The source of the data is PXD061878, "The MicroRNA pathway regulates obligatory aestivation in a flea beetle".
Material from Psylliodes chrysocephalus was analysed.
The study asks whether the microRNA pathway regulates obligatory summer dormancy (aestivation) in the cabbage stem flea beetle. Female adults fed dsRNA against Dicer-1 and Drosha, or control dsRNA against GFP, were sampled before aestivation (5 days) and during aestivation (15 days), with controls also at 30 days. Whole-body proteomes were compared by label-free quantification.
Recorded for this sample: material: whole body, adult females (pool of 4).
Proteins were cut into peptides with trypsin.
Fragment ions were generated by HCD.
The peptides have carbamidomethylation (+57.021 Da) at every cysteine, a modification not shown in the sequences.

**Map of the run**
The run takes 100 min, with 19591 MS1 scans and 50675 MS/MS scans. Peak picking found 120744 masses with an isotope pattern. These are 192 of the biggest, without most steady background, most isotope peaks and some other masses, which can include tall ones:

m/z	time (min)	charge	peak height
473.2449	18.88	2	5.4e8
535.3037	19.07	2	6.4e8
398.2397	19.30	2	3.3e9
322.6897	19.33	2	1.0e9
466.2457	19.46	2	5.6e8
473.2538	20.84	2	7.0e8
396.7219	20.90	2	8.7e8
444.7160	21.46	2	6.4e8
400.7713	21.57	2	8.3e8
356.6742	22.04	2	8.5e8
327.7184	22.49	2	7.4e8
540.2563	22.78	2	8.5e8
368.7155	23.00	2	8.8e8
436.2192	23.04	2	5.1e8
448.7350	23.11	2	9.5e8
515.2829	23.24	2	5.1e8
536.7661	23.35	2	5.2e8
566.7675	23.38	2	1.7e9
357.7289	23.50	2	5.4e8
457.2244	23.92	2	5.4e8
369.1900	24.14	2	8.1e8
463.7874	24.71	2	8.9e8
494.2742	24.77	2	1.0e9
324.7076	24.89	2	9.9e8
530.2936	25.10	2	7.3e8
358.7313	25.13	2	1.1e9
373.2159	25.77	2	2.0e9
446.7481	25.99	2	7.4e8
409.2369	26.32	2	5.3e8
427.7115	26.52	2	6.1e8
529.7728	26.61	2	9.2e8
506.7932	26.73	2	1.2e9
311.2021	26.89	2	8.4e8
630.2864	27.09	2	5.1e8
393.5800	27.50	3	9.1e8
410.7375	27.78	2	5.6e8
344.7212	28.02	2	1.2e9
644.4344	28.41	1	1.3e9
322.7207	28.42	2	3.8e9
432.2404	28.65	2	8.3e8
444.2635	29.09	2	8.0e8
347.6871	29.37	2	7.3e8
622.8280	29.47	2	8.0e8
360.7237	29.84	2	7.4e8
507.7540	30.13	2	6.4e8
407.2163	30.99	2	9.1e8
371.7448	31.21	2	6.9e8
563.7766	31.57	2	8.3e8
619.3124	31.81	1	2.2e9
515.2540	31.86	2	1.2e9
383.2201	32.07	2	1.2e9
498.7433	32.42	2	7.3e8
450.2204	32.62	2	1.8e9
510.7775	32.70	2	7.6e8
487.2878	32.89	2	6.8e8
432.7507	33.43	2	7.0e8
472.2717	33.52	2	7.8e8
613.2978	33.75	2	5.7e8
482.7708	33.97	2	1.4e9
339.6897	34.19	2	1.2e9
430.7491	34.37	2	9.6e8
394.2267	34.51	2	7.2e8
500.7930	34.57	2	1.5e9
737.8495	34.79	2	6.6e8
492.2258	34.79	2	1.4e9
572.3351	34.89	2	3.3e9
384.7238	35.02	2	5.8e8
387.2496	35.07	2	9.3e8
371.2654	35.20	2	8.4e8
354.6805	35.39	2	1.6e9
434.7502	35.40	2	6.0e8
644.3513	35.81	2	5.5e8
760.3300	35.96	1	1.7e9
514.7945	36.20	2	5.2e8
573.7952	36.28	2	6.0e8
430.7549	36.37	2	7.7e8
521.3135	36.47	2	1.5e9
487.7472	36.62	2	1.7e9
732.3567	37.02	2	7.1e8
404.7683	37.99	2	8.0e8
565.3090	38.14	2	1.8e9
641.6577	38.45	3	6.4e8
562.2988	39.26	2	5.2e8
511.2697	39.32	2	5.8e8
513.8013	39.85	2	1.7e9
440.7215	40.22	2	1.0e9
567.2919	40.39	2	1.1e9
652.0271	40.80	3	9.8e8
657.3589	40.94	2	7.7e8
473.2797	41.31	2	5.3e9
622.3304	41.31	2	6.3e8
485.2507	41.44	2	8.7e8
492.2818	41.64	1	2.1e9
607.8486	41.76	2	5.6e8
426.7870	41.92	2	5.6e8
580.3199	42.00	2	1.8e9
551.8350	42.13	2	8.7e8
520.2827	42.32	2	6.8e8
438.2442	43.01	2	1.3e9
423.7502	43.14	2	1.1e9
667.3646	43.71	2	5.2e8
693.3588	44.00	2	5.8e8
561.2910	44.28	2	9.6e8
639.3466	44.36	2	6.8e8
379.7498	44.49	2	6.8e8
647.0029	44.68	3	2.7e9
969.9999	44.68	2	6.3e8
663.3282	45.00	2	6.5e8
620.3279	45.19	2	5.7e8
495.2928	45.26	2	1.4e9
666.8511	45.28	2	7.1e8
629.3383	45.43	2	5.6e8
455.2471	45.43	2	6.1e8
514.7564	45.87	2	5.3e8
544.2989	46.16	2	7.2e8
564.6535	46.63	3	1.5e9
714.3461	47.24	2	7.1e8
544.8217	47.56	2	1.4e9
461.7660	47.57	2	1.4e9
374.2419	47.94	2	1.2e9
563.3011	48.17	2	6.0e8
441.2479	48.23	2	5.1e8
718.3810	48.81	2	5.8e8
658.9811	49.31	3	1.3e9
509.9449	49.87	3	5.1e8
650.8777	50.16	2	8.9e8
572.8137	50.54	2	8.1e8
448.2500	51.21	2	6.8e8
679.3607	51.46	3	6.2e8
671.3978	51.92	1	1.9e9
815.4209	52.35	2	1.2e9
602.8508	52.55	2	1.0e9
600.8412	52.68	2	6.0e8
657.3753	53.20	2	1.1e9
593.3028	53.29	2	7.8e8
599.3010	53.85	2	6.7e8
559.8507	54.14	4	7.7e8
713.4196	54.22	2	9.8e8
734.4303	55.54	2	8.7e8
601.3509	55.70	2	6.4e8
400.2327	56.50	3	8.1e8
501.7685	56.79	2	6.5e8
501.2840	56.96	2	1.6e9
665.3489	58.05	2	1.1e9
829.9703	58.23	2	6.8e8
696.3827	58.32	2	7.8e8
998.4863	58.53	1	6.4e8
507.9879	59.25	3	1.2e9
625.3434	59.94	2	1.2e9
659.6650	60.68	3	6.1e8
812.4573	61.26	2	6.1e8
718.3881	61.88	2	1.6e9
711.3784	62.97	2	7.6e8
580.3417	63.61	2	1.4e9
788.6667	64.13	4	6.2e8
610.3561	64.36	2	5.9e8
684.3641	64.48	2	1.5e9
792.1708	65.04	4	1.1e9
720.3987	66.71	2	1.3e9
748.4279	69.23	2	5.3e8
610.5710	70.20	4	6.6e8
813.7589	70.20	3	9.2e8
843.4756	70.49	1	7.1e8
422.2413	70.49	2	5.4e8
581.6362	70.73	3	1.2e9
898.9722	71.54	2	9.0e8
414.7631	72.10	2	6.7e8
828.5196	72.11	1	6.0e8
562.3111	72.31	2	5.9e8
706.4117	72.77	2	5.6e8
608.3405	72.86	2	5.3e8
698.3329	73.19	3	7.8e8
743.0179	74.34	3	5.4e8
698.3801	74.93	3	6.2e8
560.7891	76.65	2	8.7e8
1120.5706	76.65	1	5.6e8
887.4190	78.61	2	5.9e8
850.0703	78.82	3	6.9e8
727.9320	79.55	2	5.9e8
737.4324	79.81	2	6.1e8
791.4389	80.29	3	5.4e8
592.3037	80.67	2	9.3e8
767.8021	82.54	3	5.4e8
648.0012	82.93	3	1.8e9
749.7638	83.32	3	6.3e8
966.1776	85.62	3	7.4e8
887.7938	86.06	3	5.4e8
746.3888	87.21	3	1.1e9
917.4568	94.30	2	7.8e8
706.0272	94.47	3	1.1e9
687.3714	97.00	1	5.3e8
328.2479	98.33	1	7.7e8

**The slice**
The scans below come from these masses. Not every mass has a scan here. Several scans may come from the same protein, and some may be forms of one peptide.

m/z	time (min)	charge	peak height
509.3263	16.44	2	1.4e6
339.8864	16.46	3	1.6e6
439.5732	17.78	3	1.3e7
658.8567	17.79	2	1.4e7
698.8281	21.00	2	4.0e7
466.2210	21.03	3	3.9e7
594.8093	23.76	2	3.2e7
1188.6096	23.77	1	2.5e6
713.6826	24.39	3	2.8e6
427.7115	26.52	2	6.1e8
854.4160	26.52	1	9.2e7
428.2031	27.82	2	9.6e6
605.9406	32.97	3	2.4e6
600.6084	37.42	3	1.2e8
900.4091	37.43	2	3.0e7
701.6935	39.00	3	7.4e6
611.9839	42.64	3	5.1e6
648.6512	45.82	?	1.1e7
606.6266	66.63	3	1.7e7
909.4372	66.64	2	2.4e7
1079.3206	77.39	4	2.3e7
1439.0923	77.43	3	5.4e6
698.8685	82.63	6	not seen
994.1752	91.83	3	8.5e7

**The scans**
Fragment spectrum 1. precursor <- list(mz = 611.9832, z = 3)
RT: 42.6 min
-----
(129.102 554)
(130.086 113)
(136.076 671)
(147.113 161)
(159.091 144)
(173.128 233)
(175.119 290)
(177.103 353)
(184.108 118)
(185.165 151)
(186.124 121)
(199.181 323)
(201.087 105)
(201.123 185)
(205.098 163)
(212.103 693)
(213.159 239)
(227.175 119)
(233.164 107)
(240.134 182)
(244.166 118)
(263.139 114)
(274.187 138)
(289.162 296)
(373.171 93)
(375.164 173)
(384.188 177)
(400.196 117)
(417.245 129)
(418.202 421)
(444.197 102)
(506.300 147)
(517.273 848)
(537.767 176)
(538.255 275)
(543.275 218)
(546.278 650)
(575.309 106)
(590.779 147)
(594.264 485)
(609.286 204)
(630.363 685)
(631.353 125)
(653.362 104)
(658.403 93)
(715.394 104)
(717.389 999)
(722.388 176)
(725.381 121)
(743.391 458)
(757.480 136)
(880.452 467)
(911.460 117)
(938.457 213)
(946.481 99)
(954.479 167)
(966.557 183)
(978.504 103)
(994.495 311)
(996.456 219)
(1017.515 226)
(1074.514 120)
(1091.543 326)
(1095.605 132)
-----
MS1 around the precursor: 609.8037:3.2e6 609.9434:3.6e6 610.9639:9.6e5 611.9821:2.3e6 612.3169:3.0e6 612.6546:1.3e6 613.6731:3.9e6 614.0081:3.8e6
Leading candidate: DKEAVSIPNYSLVENR
Match probability: 98%
Source protein: Troponin I (PSYICH_LOCUS2233, A0A9P0G3I4)
Annotation:
  136.08 imm. Y
  173.13 int. SI-CO
  175.12 y1
  184.11 int. PN-CO
  185.17 int. LV-CO
  201.09 int. EA
  201.12 int. SI
  212.10 int. PN
  213.16 int. LV
  263.14 b5-H2O²⁺
  289.16 y2
  373.17 b3
  375.16 int. PNY
  400.20 y3-H2O
  418.20 y3
  517.27 y4
  537.77 y9-NH3²⁺
  543.28 b5
  546.28 y9²⁺
  630.36 y5
  715.39 a7
  717.39 y6
  722.39 y13-H2O²⁺
  725.38 b7-H2O
  743.39 b7
  880.45 y7
  994.50 y8
  1074.51 y9-NH3
  1091.54 y9

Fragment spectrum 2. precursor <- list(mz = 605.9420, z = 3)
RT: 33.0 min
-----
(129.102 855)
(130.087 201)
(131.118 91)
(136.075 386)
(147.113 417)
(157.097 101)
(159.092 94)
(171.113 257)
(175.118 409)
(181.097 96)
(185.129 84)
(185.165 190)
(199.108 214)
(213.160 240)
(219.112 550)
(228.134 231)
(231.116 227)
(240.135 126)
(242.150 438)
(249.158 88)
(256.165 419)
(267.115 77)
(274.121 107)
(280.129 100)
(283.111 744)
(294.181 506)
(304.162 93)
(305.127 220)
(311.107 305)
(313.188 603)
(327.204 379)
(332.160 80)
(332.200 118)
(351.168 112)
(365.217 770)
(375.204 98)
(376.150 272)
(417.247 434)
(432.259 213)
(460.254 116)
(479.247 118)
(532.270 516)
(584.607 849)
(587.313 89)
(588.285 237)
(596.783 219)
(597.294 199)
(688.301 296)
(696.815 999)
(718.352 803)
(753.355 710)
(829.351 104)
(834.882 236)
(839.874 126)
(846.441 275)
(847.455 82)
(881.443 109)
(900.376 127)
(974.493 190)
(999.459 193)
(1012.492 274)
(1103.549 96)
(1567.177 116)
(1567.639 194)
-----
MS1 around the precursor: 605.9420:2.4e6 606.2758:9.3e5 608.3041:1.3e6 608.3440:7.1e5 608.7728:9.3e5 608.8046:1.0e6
Leading candidate: M[Oxidation]YICEEQKWDLER
Match probability: 99%
Source protein: Troponin I (PSYICH_LOCUS2233, A0A9P0G3I4)
Annotation:
  136.08 imm. Y
  159.09 imm. W
  175.12 y1
  283.11 a2
  304.16 y2
  311.11 b2
  351.17 y5-NH3²⁺
  417.25 y3
  479.25 y7-NH3²⁺
  532.27 y4
  584.61 precursor-CH4SO³⁺
  688.30 y10-NH3²⁺
  696.82 y10²⁺
  718.35 y5
  753.36 y11²⁺
  834.88 y12²⁺
  846.44 y6
  974.49 y7
  1103.55 y8

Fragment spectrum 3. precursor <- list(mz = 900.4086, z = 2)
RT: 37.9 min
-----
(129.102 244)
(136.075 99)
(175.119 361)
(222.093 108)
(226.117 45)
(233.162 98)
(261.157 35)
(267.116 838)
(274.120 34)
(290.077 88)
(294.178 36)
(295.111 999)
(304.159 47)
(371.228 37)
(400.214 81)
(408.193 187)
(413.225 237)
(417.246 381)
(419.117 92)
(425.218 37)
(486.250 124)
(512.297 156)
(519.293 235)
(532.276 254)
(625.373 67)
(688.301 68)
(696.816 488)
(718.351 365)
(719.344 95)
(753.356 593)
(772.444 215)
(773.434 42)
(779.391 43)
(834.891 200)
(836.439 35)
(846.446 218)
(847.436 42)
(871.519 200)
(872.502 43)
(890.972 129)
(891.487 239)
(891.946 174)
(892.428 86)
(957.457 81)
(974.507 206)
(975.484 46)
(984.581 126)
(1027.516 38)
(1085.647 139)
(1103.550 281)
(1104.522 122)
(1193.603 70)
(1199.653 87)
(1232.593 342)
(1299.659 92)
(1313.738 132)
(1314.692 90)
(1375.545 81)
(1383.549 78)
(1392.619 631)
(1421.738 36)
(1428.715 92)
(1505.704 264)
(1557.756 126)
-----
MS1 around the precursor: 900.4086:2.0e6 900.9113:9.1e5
Relative to scan 2, this peptide measures about 16.00 Da lighter. Recurring here: scan 2's y4, y5, y6, y7, y8, y10²⁺, y11²⁺ and y12²⁺. Shifted by that mass: that scan's b2 to 295.11.
Leading candidate: MYICEEQKWDLER
Match probability: 99%
Source protein: Troponin I (PSYICH_LOCUS2233, A0A9P0G3I4)
Annotation:
  136.08 imm. Y
  175.12 y1
  267.12 a2
  274.12 int. IC
  295.11 b2
  304.16 y2
  400.21 y3-NH3
  408.19 b3
  417.25 y3
  532.28 y4
  688.30 y10-NH3²⁺
  696.82 y10²⁺
  718.35 y5
  753.36 y11²⁺
  834.89 y12²⁺
  846.45 y6
  974.51 y7
  1103.55 y8
  1232.59 y9
  1392.62 y10
  1505.70 y11

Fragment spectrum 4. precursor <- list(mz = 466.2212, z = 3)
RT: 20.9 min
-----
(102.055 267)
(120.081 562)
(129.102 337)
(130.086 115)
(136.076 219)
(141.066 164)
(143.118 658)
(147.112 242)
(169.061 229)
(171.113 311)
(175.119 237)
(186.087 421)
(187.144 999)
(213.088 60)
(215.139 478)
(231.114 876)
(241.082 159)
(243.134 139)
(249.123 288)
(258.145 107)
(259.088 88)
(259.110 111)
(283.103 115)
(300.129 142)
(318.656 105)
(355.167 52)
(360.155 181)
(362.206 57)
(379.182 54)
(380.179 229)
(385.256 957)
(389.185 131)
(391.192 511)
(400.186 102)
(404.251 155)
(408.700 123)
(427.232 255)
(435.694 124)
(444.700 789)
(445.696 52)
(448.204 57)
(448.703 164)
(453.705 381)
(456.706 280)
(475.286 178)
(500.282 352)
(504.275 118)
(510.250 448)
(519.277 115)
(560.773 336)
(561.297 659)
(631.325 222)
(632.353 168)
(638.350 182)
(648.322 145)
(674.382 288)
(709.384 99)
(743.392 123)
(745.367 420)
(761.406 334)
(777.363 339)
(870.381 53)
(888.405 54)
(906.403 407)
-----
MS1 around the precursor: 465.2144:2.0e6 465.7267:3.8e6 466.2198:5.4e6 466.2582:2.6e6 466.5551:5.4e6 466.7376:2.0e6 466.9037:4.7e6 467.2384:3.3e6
Leading candidate: EFTLEEEDKEK
Match probability: 99%
Source protein: Troponin I (PSYICH_LOCUS2233, A0A9P0G3I4)
Annotation:
  102.06 a1
  120.08 imm. F
  129.10 y1-H2O
  130.09 y1-NH3
  147.11 y1
  249.12 a2
  258.15 y2-H2O
  259.11 b2-H2O
  360.16 b3-H2O
  362.21 int. FTL
  380.18 y6-H2O²⁺
  389.19 y6²⁺
  404.25 y3
  444.70 y7-H2O²⁺
  453.71 y7²⁺
  510.25 y8²⁺
  519.28 y4
  560.77 y9²⁺
  648.32 y5
  777.36 y6
  888.41 y7-H2O
  906.40 y7

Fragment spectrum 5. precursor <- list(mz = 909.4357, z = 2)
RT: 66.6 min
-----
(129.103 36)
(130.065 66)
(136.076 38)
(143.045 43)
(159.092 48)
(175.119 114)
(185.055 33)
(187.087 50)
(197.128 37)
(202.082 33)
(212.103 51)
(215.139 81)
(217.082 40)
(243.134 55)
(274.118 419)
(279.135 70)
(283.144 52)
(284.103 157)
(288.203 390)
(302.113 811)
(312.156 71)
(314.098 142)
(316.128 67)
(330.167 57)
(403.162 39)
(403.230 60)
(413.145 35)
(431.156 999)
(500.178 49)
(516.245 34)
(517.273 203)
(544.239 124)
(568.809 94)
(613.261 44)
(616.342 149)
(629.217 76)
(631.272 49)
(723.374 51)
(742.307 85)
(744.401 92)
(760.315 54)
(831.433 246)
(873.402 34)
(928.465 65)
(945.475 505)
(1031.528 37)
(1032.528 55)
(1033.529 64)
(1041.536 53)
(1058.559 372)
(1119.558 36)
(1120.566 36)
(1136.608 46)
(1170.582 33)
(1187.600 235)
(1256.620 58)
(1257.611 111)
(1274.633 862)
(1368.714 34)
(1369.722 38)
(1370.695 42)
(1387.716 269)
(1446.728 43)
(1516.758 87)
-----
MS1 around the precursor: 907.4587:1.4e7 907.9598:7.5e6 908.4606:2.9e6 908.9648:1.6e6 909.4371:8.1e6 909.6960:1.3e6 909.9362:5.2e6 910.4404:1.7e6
Leading candidate: DWEISELNSQVNDLR
Match probability: 99%
Source protein: Troponin I (PSYICH_LOCUS2233, A0A9P0G3I4)
Annotation:
  159.09 imm. W
  175.12 y1
  202.08 int. NS
  215.14 int. EI-CO
  217.08 int. SE
  243.13 int. EI
  274.12 a2
  284.10 b2-H2O
  288.20 y2
  302.11 b2
  312.16 int. EIS-H2O
  316.13 int. WE
  330.17 int. EIS
  403.16 a3
  403.23 y3
  413.15 b3-H2O
  431.16 b3
  516.25 a4
  517.27 y4
  544.24 b4
  613.26 b5-H2O
  616.34 y5
  631.27 b5
  742.31 b6-H2O
  744.40 y6
  760.32 b6
  831.43 y7
  873.40 b7
  945.48 y8
  1041.54 y9-NH3
  1058.56 y9
  1170.58 y10-NH3
  1187.60 y10
  1256.62 y11-H2O
  1257.61 y11-NH3
  1274.63 y11
  1370.70 y12-NH3
  1387.72 y12
  1516.76 y13

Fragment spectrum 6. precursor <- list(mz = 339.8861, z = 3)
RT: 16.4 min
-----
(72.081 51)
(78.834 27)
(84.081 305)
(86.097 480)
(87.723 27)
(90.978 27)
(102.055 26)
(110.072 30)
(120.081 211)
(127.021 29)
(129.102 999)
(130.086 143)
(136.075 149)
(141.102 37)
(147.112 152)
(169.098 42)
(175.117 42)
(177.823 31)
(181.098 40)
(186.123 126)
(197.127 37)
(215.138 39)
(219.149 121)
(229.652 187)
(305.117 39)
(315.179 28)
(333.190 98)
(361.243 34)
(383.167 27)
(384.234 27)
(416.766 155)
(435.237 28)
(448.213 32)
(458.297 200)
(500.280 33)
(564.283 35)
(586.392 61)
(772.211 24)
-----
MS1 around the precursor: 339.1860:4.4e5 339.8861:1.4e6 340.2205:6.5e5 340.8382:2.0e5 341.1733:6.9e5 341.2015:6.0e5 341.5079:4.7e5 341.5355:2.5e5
Leading candidate: GKFVKPTLK
Match probability: 99%
Source protein: Troponin I (PSYICH_LOCUS2233, A0A9P0G3I4)
Annotation:
  72.08 imm. V
  84.08 imm. K-NH3
  86.10 imm. L/I
  120.08 imm. F
  129.10 y1-H2O
  130.09 y1-NH3
  147.11 y1
  169.10 b2-NH3
  186.12 b2
  197.13 int. TL-H2O
  215.14 int. TL
  229.65 y4²⁺
  315.18 b3-H2O
  333.19 b3
  361.24 y3
  416.77 y7²⁺
  458.30 y4
  586.39 y5

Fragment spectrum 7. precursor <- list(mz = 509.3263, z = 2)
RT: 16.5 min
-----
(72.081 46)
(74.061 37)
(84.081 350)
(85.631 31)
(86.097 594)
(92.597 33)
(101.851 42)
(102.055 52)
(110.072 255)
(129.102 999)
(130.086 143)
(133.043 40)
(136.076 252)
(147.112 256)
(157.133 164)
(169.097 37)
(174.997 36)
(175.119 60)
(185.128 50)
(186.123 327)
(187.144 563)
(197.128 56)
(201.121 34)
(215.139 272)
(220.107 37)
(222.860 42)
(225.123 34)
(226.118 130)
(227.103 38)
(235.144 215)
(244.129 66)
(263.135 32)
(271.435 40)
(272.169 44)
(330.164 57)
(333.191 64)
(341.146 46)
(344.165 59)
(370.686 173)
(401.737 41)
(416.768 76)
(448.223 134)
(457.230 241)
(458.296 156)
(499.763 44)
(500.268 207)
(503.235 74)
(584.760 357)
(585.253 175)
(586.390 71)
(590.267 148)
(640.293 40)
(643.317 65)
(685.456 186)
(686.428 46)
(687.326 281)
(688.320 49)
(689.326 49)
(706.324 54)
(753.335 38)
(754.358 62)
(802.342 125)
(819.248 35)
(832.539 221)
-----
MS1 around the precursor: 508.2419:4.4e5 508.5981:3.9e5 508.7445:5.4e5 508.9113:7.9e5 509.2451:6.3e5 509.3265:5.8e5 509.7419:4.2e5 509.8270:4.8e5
The same neutral mass as scan 6, in a different charge state and at about the same time. Shared peaks include scan 6's b2, b3, y1, y4, y5 and y7²⁺.
Leading candidate: GKFVKPTLK
Match probability: 99%
Source protein: Troponin I (PSYICH_LOCUS2233, A0A9P0G3I4)
Annotation:
  72.08 imm. V
  74.06 imm. T
  84.08 imm. K-NH3
  86.10 imm. L/I
  129.10 y1-H2O
  130.09 y1-NH3
  147.11 y1
  169.10 b2-NH3
  186.12 b2
  272.17 b5-NH3²⁺
  333.19 b3
  416.77 y7²⁺
  458.30 y4
  586.39 y5
  685.46 y6

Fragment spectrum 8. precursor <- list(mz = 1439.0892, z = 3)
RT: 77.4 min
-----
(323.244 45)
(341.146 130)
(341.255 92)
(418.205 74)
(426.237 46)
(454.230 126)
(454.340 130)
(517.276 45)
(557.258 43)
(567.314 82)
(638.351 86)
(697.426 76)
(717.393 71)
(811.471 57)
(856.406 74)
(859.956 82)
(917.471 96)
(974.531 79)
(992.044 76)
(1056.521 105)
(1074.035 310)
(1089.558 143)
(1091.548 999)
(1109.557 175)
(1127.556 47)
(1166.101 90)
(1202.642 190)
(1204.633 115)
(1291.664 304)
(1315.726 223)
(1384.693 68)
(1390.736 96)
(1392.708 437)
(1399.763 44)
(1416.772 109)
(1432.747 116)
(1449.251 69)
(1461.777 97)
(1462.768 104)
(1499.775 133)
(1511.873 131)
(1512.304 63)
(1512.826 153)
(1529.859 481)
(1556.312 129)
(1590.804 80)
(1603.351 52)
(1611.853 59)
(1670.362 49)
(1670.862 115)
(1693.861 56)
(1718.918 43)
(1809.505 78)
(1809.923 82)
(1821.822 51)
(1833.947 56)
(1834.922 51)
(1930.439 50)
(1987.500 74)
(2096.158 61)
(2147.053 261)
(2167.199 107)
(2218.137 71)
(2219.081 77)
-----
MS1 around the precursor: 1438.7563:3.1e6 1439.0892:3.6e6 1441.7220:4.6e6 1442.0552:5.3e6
Leading candidate: KLVINENYDIITLPENILAPTDDKEAVSIPNYSLVENR picked at isotope +2
Match probability: 99%
Source protein: Troponin I (PSYICH_LOCUS2233, A0A9P0G3I4)
Annotation:
  323.24 b3-H2O
  341.15 int. PEN
  341.26 b3
  418.21 y3
  454.23 int. LPEN
  454.34 b4
  517.28 y4
  557.26 int. PTDDK
  567.31 int. PENIL
  638.35 int. PENILA
  697.43 b6
  717.39 y6
  811.47 b7
  859.96 y15²⁺
  917.47 y16²⁺
  974.53 b8
  992.04 b17²⁺
  1074.04 y19²⁺
  1089.56 b9
  1091.55 y9
  1109.56 y20²⁺
  1166.10 y21²⁺
  1202.64 b10
  1204.63 y10
  1291.66 y11
  1315.73 b11
  1390.74 y12
  1392.71 y25²⁺
  1399.76 b12-NH3
  1416.77 b12
  1432.75 precursor-NH3³⁺
  1449.25 y26²⁺
  1461.78 y13
  1462.77 y13 13C
  1499.78 y27²⁺
  1512.83 b13-NH3
  1529.86 b13
  1556.31 y28²⁺
  1590.80 y14
  1603.35 b29-NH3²⁺
  1611.85 b29²⁺
  1670.36 y30²⁺
  1670.86 y30²⁺ 13C
  1718.92 y15
  1833.95 y16
  2096.16 b18
  2147.05 y19
  2167.20 b19

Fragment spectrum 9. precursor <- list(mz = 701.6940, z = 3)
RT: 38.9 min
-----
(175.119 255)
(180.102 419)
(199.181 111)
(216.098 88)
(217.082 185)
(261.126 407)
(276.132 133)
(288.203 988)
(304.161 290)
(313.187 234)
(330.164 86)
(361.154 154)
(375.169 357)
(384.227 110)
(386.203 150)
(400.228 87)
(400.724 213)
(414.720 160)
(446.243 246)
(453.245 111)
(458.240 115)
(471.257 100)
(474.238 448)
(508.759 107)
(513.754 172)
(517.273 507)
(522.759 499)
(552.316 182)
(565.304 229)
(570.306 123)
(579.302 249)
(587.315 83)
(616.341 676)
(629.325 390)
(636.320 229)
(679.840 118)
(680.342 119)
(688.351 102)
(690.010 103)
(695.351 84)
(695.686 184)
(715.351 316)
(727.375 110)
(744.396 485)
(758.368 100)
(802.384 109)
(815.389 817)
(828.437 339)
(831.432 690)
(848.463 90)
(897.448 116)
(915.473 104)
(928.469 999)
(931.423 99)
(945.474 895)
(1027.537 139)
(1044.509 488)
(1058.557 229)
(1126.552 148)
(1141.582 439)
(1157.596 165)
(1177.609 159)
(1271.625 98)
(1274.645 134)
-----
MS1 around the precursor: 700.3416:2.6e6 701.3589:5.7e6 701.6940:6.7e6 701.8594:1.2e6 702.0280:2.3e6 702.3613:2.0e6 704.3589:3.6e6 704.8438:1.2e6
Leading candidate: KRDWEISELNSQVNDLR picked at isotope +1
Match probability: 99%
Source protein: Troponin I (PSYICH_LOCUS2233, A0A9P0G3I4)
Annotation:
  175.12 y1
  216.10 int. SQ
  217.08 int. SE
  288.20 y2
  330.16 int. EIS
  386.20 y3-NH3
  400.23 b3
  414.72 b6²⁺
  458.24 b7²⁺
  513.75 b8-H2O²⁺
  517.27 y4
  522.76 b8²⁺
  579.30 b9²⁺
  616.34 y5
  636.32 b10²⁺
  679.84 b11²⁺
  680.34 b11²⁺ 13C
  695.35 precursor-H2O³⁺
  695.69 precursor-NH3³⁺
  715.35 b5
  727.38 y6-NH3
  744.40 y6
  828.44 b6
  831.43 y7
  915.47 b7
  945.47 y8
  1044.51 b8
  1058.56 y9
  1157.60 b9
  1274.65 y11

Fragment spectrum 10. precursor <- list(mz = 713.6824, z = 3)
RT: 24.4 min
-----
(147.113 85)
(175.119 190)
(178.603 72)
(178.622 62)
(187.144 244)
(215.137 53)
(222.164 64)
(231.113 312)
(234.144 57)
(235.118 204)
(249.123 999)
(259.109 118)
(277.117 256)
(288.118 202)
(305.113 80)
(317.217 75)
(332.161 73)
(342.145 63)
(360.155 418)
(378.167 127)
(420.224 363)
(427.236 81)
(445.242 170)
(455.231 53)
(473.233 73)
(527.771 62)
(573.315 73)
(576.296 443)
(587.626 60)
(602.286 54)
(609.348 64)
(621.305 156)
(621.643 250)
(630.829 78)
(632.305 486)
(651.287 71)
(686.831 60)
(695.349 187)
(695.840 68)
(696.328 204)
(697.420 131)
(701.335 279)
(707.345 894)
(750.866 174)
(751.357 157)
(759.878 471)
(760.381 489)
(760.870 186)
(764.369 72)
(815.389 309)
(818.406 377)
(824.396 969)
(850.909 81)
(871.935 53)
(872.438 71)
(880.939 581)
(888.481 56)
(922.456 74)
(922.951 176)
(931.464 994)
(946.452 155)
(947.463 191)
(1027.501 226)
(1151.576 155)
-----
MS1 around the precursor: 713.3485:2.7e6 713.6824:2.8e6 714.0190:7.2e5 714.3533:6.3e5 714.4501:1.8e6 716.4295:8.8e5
Leading candidate: EFTLEEEDKEKKPDWSK picked at isotope +1
Match probability: 99%
Source protein: Troponin I (PSYICH_LOCUS2233, A0A9P0G3I4)
Annotation:
  147.11 y1
  187.14 int. TL-CO
  215.14 int. TL
  234.14 y2
  249.12 a2
  259.11 b2-H2O
  277.12 b2
  360.16 b3-H2O
  378.17 b3
  420.22 y3
  473.23 b4-H2O
  573.32 y9²⁺
  587.63 y14³⁺
  602.29 b5-H2O
  630.83 y10²⁺
  632.31 y5
  686.83 y11-NH3²⁺
  695.35 y11²⁺
  707.35 precursor-H2O³⁺
  750.87 y12-H2O²⁺
  751.36 y12-NH3²⁺
  759.88 y12²⁺
  760.38 y12²⁺ 13C
  815.39 y13-H2O²⁺
  824.40 y13²⁺
  850.91 b14-H2O²⁺
  871.94 y14-H2O²⁺
  872.44 y14-NH3²⁺
  880.94 y14²⁺
  888.48 y7
  922.46 y15-H2O²⁺
  922.95 y15-NH3²⁺
  931.46 y15²⁺

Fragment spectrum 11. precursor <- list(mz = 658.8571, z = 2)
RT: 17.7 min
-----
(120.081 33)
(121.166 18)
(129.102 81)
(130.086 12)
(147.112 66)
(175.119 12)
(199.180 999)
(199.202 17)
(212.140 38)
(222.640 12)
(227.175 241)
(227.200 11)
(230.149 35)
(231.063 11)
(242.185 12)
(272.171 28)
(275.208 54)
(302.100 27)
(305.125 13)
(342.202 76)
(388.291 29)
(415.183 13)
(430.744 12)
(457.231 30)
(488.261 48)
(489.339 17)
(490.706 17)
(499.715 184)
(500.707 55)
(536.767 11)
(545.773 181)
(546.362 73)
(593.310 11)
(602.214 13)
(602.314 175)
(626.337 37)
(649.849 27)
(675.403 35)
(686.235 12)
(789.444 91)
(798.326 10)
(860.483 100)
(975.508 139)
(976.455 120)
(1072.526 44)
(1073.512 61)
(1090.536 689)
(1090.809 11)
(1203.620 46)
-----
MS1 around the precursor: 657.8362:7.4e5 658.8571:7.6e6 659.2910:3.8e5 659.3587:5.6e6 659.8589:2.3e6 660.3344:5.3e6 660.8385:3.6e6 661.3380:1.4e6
Leading candidate: LIDDANEGTLKK
Match probability: 99%
Source protein: Troponin I (PSYICH_LOCUS2233, A0A9P0G3I4)
Annotation:
  129.10 y1-H2O
  130.09 y1-NH3
  147.11 y1
  199.18 a2
  227.18 b2
  231.06 int. DD
  242.19 int. LK
  275.21 y2
  302.10 int. DDA
  342.20 b3
  388.29 y3
  415.18 int. IDDA
  430.74 y8²⁺
  457.23 b4
  488.26 y9²⁺
  489.34 y4
  536.77 y10-H2O²⁺
  545.77 y10²⁺
  546.36 y5
  593.31 y11-H2O²⁺
  602.31 y11²⁺
  649.85 precursor-H2O²⁺
  675.40 y6
  789.44 y7
  860.48 y8
  975.51 y9
  1072.53 y10-H2O
  1073.51 y10-NH3
  1090.54 y10
  1203.62 y11

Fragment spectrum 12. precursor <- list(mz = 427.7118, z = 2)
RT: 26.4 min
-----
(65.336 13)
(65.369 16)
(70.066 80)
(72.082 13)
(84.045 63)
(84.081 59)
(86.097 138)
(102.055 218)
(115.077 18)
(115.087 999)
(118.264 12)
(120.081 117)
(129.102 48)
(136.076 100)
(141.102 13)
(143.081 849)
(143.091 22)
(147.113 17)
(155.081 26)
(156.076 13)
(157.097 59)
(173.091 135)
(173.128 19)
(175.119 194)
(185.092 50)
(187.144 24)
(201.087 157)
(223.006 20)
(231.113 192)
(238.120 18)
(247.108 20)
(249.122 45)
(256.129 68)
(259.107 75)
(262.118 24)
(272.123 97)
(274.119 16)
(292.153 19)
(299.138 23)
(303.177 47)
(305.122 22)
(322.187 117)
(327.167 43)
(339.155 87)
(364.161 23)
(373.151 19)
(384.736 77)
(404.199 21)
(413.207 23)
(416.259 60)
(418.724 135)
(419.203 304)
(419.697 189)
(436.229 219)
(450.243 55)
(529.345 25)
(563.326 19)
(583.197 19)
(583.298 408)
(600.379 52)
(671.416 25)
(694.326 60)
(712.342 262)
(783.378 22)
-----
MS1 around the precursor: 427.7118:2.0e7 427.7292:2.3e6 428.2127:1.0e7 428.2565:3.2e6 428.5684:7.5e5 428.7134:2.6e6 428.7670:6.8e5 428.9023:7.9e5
Leading candidate: AAEFNFR
Match probability: 99%
Source protein: Troponin I (PSYICH_LOCUS2233, A0A9P0G3I4)
Annotation:
  84.05 imm. E-H2O
  102.06 imm. E
  115.09 a2
  120.08 imm. F
  143.08 b2
  173.09 int. AE-CO
  175.12 y1
  201.09 int. AE
  262.12 int. FN
  272.12 b3
  292.15 y4²⁺
  322.19 y2
  436.23 y3
  583.30 y4
  694.33 y5-H2O
  712.34 y5
  783.38 y6

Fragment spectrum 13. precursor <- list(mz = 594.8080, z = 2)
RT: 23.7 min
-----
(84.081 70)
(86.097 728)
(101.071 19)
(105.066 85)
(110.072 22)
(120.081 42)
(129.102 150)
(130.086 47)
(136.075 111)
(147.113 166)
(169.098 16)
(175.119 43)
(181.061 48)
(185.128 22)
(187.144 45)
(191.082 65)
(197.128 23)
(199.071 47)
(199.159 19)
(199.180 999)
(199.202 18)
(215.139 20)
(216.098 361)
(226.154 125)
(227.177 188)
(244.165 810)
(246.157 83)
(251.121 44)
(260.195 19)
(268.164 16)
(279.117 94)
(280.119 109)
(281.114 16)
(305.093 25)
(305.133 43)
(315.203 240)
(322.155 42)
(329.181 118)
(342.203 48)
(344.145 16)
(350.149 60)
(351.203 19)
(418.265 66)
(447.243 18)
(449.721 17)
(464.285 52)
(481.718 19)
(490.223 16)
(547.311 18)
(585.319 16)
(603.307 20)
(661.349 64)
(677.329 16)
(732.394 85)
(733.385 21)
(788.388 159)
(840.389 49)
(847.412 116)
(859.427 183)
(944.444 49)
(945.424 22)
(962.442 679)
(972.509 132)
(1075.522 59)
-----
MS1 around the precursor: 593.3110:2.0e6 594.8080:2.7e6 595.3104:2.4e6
Relative to scan 11, this peptide measures about 128.10 Da lighter. Shared peaks include scan 11's b2, b3 and y1. Moved by the same mass: that scan's y3 to 260.20 (y2 here), y5 to 418.27 (y4 here), y6 to 547.31 (y5 here), y7 to 661.35 (y6 here), y8 to 732.39 (y7 here).
Leading candidate: LIDDANEGTLK
Match probability: 99%
Source protein: Troponin I (PSYICH_LOCUS2233, A0A9P0G3I4)
Annotation:
  84.08 imm. K-NH3
  86.10 imm. L/I
  129.10 y1-H2O
  130.09 y1-NH3
  147.11 y1
  187.14 int. TL-CO
  197.13 int. TL-H2O
  199.18 a2
  215.14 int. TL
  227.18 b2
  260.20 y2
  342.20 b3
  344.15 int. IDD
  418.27 y4
  481.72 y9²⁺
  547.31 y5
  661.35 y6
  732.39 y7
  847.41 y8
  944.44 y9-H2O
  945.42 y9-NH3
  962.44 y9
  1075.52 y10

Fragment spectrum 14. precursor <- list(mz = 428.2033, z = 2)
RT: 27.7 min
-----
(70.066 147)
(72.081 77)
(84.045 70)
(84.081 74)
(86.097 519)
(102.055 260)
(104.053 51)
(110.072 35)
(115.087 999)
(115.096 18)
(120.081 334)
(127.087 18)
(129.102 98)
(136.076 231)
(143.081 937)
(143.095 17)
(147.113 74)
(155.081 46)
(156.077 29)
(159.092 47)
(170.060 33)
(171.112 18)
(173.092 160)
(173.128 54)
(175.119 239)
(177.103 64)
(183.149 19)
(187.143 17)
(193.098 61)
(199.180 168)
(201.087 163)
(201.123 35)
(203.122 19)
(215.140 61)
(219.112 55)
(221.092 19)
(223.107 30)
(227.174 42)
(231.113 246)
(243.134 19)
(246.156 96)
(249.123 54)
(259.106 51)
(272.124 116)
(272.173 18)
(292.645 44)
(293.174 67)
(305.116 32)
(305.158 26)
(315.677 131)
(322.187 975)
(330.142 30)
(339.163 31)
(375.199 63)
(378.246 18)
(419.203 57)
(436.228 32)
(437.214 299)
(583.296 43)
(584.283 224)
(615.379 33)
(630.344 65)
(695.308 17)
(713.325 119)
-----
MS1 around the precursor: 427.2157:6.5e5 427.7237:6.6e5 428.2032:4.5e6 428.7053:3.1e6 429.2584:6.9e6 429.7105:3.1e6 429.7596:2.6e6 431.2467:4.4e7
Relative to scan 12, this peptide measures about 0.98 Da heavier. The peaks in common include scan 12's b2, b3, y1 and y2. Shifted by that mass, divided by the ion's charge: scan 12's y3 to 437.21, y4 to 584.28, y4²⁺ to 292.65, y5 to 713.33.
Leading candidate: AAEFN[Deamidated]FR
Match probability: 98%
Source protein: Troponin I (PSYICH_LOCUS2233, A0A9P0G3I4)
Annotation:
  84.05 imm. E-H2O
  102.06 imm. E
  115.09 a2
  120.08 imm. F
  143.08 b2
  173.09 int. AE-CO
  175.12 y1
  201.09 int. AE
  272.12 b3
  292.65 y4²⁺
  305.16 y2-NH3
  322.19 y2
  419.20 y3-H2O
  437.21 y3
  584.28 y4
  695.31 y5-H2O
  713.33 y5

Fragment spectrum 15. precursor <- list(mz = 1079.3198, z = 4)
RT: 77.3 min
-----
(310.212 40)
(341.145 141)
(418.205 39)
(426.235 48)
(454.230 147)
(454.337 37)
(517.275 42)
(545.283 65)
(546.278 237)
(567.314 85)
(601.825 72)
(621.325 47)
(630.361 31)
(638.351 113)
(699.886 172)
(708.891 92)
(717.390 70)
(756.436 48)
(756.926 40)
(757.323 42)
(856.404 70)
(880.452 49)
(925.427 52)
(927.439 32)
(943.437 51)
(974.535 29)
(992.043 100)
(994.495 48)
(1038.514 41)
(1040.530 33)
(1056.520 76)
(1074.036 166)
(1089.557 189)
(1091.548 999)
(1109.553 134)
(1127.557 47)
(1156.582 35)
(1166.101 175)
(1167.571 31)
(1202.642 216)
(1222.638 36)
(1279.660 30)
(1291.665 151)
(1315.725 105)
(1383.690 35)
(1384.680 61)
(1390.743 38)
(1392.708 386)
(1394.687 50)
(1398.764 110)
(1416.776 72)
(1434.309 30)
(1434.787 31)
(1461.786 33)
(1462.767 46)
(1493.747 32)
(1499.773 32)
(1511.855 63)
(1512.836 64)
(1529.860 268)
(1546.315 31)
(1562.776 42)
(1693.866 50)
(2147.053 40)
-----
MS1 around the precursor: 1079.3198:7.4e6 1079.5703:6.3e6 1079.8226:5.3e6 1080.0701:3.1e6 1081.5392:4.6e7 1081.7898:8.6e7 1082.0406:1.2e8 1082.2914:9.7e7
Leading candidate: KLVINENYDIITLPENILAPTDDKEAVSIPNYSLVENR picked at isotope +1
Match probability: 99%
Source protein: Troponin I (PSYICH_LOCUS2233, A0A9P0G3I4)
Annotation:
  341.15 int. PEN
  418.21 y3
  454.23 int. LPEN
  454.34 b4
  517.28 y4
  545.28 b9²⁺
  546.28 y9²⁺
  567.31 int. PENIL
  601.83 b10²⁺
  630.36 y5
  638.35 int. PENILA
  699.89 b12-H2O²⁺
  708.89 b12²⁺
  717.39 y6
  756.93 b13-NH3²⁺
  880.45 y7
  974.54 b8
  992.04 b17²⁺
  994.50 y8
  1074.04 y19²⁺
  1089.56 b9
  1091.55 y9
  1109.55 y20²⁺
  1166.10 y21²⁺
  1202.64 b10
  1222.64 y22²⁺
  1279.66 y23²⁺
  1291.67 y11
  1315.73 b11
  1383.69 y25-H2O²⁺
  1390.74 y12
  1392.71 y25²⁺
  1398.76 b12-H2O
  1416.78 b12
  1499.77 y27²⁺
  1511.86 b13-H2O
  1512.84 b13-NH3
  1529.86 b13
  1546.32 b28-H2O²⁺
  2147.05 y19

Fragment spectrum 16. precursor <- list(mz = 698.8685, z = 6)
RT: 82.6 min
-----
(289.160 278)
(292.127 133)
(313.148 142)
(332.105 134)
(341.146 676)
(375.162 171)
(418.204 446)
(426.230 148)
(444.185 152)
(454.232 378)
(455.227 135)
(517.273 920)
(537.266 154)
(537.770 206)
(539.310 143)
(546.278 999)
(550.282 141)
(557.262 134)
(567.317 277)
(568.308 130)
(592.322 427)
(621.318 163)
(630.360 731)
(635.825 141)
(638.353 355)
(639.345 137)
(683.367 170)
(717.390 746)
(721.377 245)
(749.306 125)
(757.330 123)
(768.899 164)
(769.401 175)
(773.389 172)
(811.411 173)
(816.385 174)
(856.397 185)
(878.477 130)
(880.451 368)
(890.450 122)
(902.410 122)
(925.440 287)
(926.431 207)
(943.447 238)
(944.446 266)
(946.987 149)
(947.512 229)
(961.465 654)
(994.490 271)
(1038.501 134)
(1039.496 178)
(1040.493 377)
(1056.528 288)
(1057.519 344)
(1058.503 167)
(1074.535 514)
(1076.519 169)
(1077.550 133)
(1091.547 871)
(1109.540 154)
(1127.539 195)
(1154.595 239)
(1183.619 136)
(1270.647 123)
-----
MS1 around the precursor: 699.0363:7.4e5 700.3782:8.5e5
Leading candidate: LVINENYDIITLPENILAPTDDKEAVSIPNYSLVENR picked at isotope +3
Match probability: 85%
Source protein: Troponin I (PSYICH_LOCUS2233, A0A9P0G3I4)
Annotation:
  289.16 y2
  341.15 int. PEN
  418.20 y3
  454.23 int. LPEN
  517.27 y4
  537.27 y9-H2O²⁺
  537.77 y9-NH3²⁺
  546.28 y9²⁺
  567.32 int. PENIL
  630.36 y5
  638.35 int. PENILA
  683.37 b6
  717.39 y6
  880.45 y7
  943.45 b8-H2O
  944.45 b8-NH3
  961.47 b8
  994.49 y8
  1056.53 b9-H2O
  1057.52 b9-NH3
  1074.54 b9
  1091.55 y9
  1109.54 y20²⁺
  1270.65 b11-H2O

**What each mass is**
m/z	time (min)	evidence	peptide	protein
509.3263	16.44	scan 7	GKFVKPTLK	Troponin I (A0A9P0G3I4)
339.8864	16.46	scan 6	GKFVKPTLK	Troponin I (A0A9P0G3I4)
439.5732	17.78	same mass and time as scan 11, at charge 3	LIDDANEGTLKK	Troponin I (A0A9P0G3I4)
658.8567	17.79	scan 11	LIDDANEGTLKK	Troponin I (A0A9P0G3I4)
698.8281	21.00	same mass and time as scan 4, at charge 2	EFTLEEEDKEK	Troponin I (A0A9P0G3I4)
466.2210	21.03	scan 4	EFTLEEEDKEK	Troponin I (A0A9P0G3I4)
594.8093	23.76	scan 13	LIDDANEGTLK	Troponin I (A0A9P0G3I4)
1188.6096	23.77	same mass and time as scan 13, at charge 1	LIDDANEGTLK	Troponin I (A0A9P0G3I4)
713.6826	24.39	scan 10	EFTLEEEDKEKKPDWSK picked at isotope +1	Troponin I (A0A9P0G3I4)
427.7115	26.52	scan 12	AAEFNFR	Troponin I (A0A9P0G3I4)
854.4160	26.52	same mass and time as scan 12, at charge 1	AAEFNFR	Troponin I (A0A9P0G3I4)
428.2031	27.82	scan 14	AAEFN[Deamidated]FR	Troponin I (A0A9P0G3I4)
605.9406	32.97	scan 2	M[Oxidation]YICEEQKWDLER	Troponin I (A0A9P0G3I4)
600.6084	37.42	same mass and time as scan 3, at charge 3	MYICEEQKWDLER	Troponin I (A0A9P0G3I4)
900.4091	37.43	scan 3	MYICEEQKWDLER	Troponin I (A0A9P0G3I4)
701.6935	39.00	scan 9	KRDWEISELNSQVNDLR picked at isotope +1	Troponin I (A0A9P0G3I4)
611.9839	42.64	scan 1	DKEAVSIPNYSLVENR	Troponin I (A0A9P0G3I4)
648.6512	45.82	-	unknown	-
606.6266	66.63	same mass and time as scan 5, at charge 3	DWEISELNSQVNDLR	Troponin I (A0A9P0G3I4)
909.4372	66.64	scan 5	DWEISELNSQVNDLR	Troponin I (A0A9P0G3I4)
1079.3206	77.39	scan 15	KLVINENYDIITLPENILAPTDDKEAVSIPNYSLVENR picked at isotope +1	Troponin I (A0A9P0G3I4)
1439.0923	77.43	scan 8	KLVINENYDIITLPENILAPTDDKEAVSIPNYSLVENR picked at isotope +2	Troponin I (A0A9P0G3I4)
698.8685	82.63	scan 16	LVINENYDIITLPENILAPTDDKEAVSIPNYSLVENR picked at isotope +3	Troponin I (A0A9P0G3I4)
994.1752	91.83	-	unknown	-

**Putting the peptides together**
- Scans 1, 2, 3, 4, 5, 6, 7, 8, 9, 10, 11, 12, 13, 14, 15 and 16: 12 peptides of Troponin I (PSYICH_LOCUS2233, A0A9P0G3I4). These scans cover residues 83-94, 103-115, 119-144, 160-166, 176-192 and 311-348 of its 569 residues.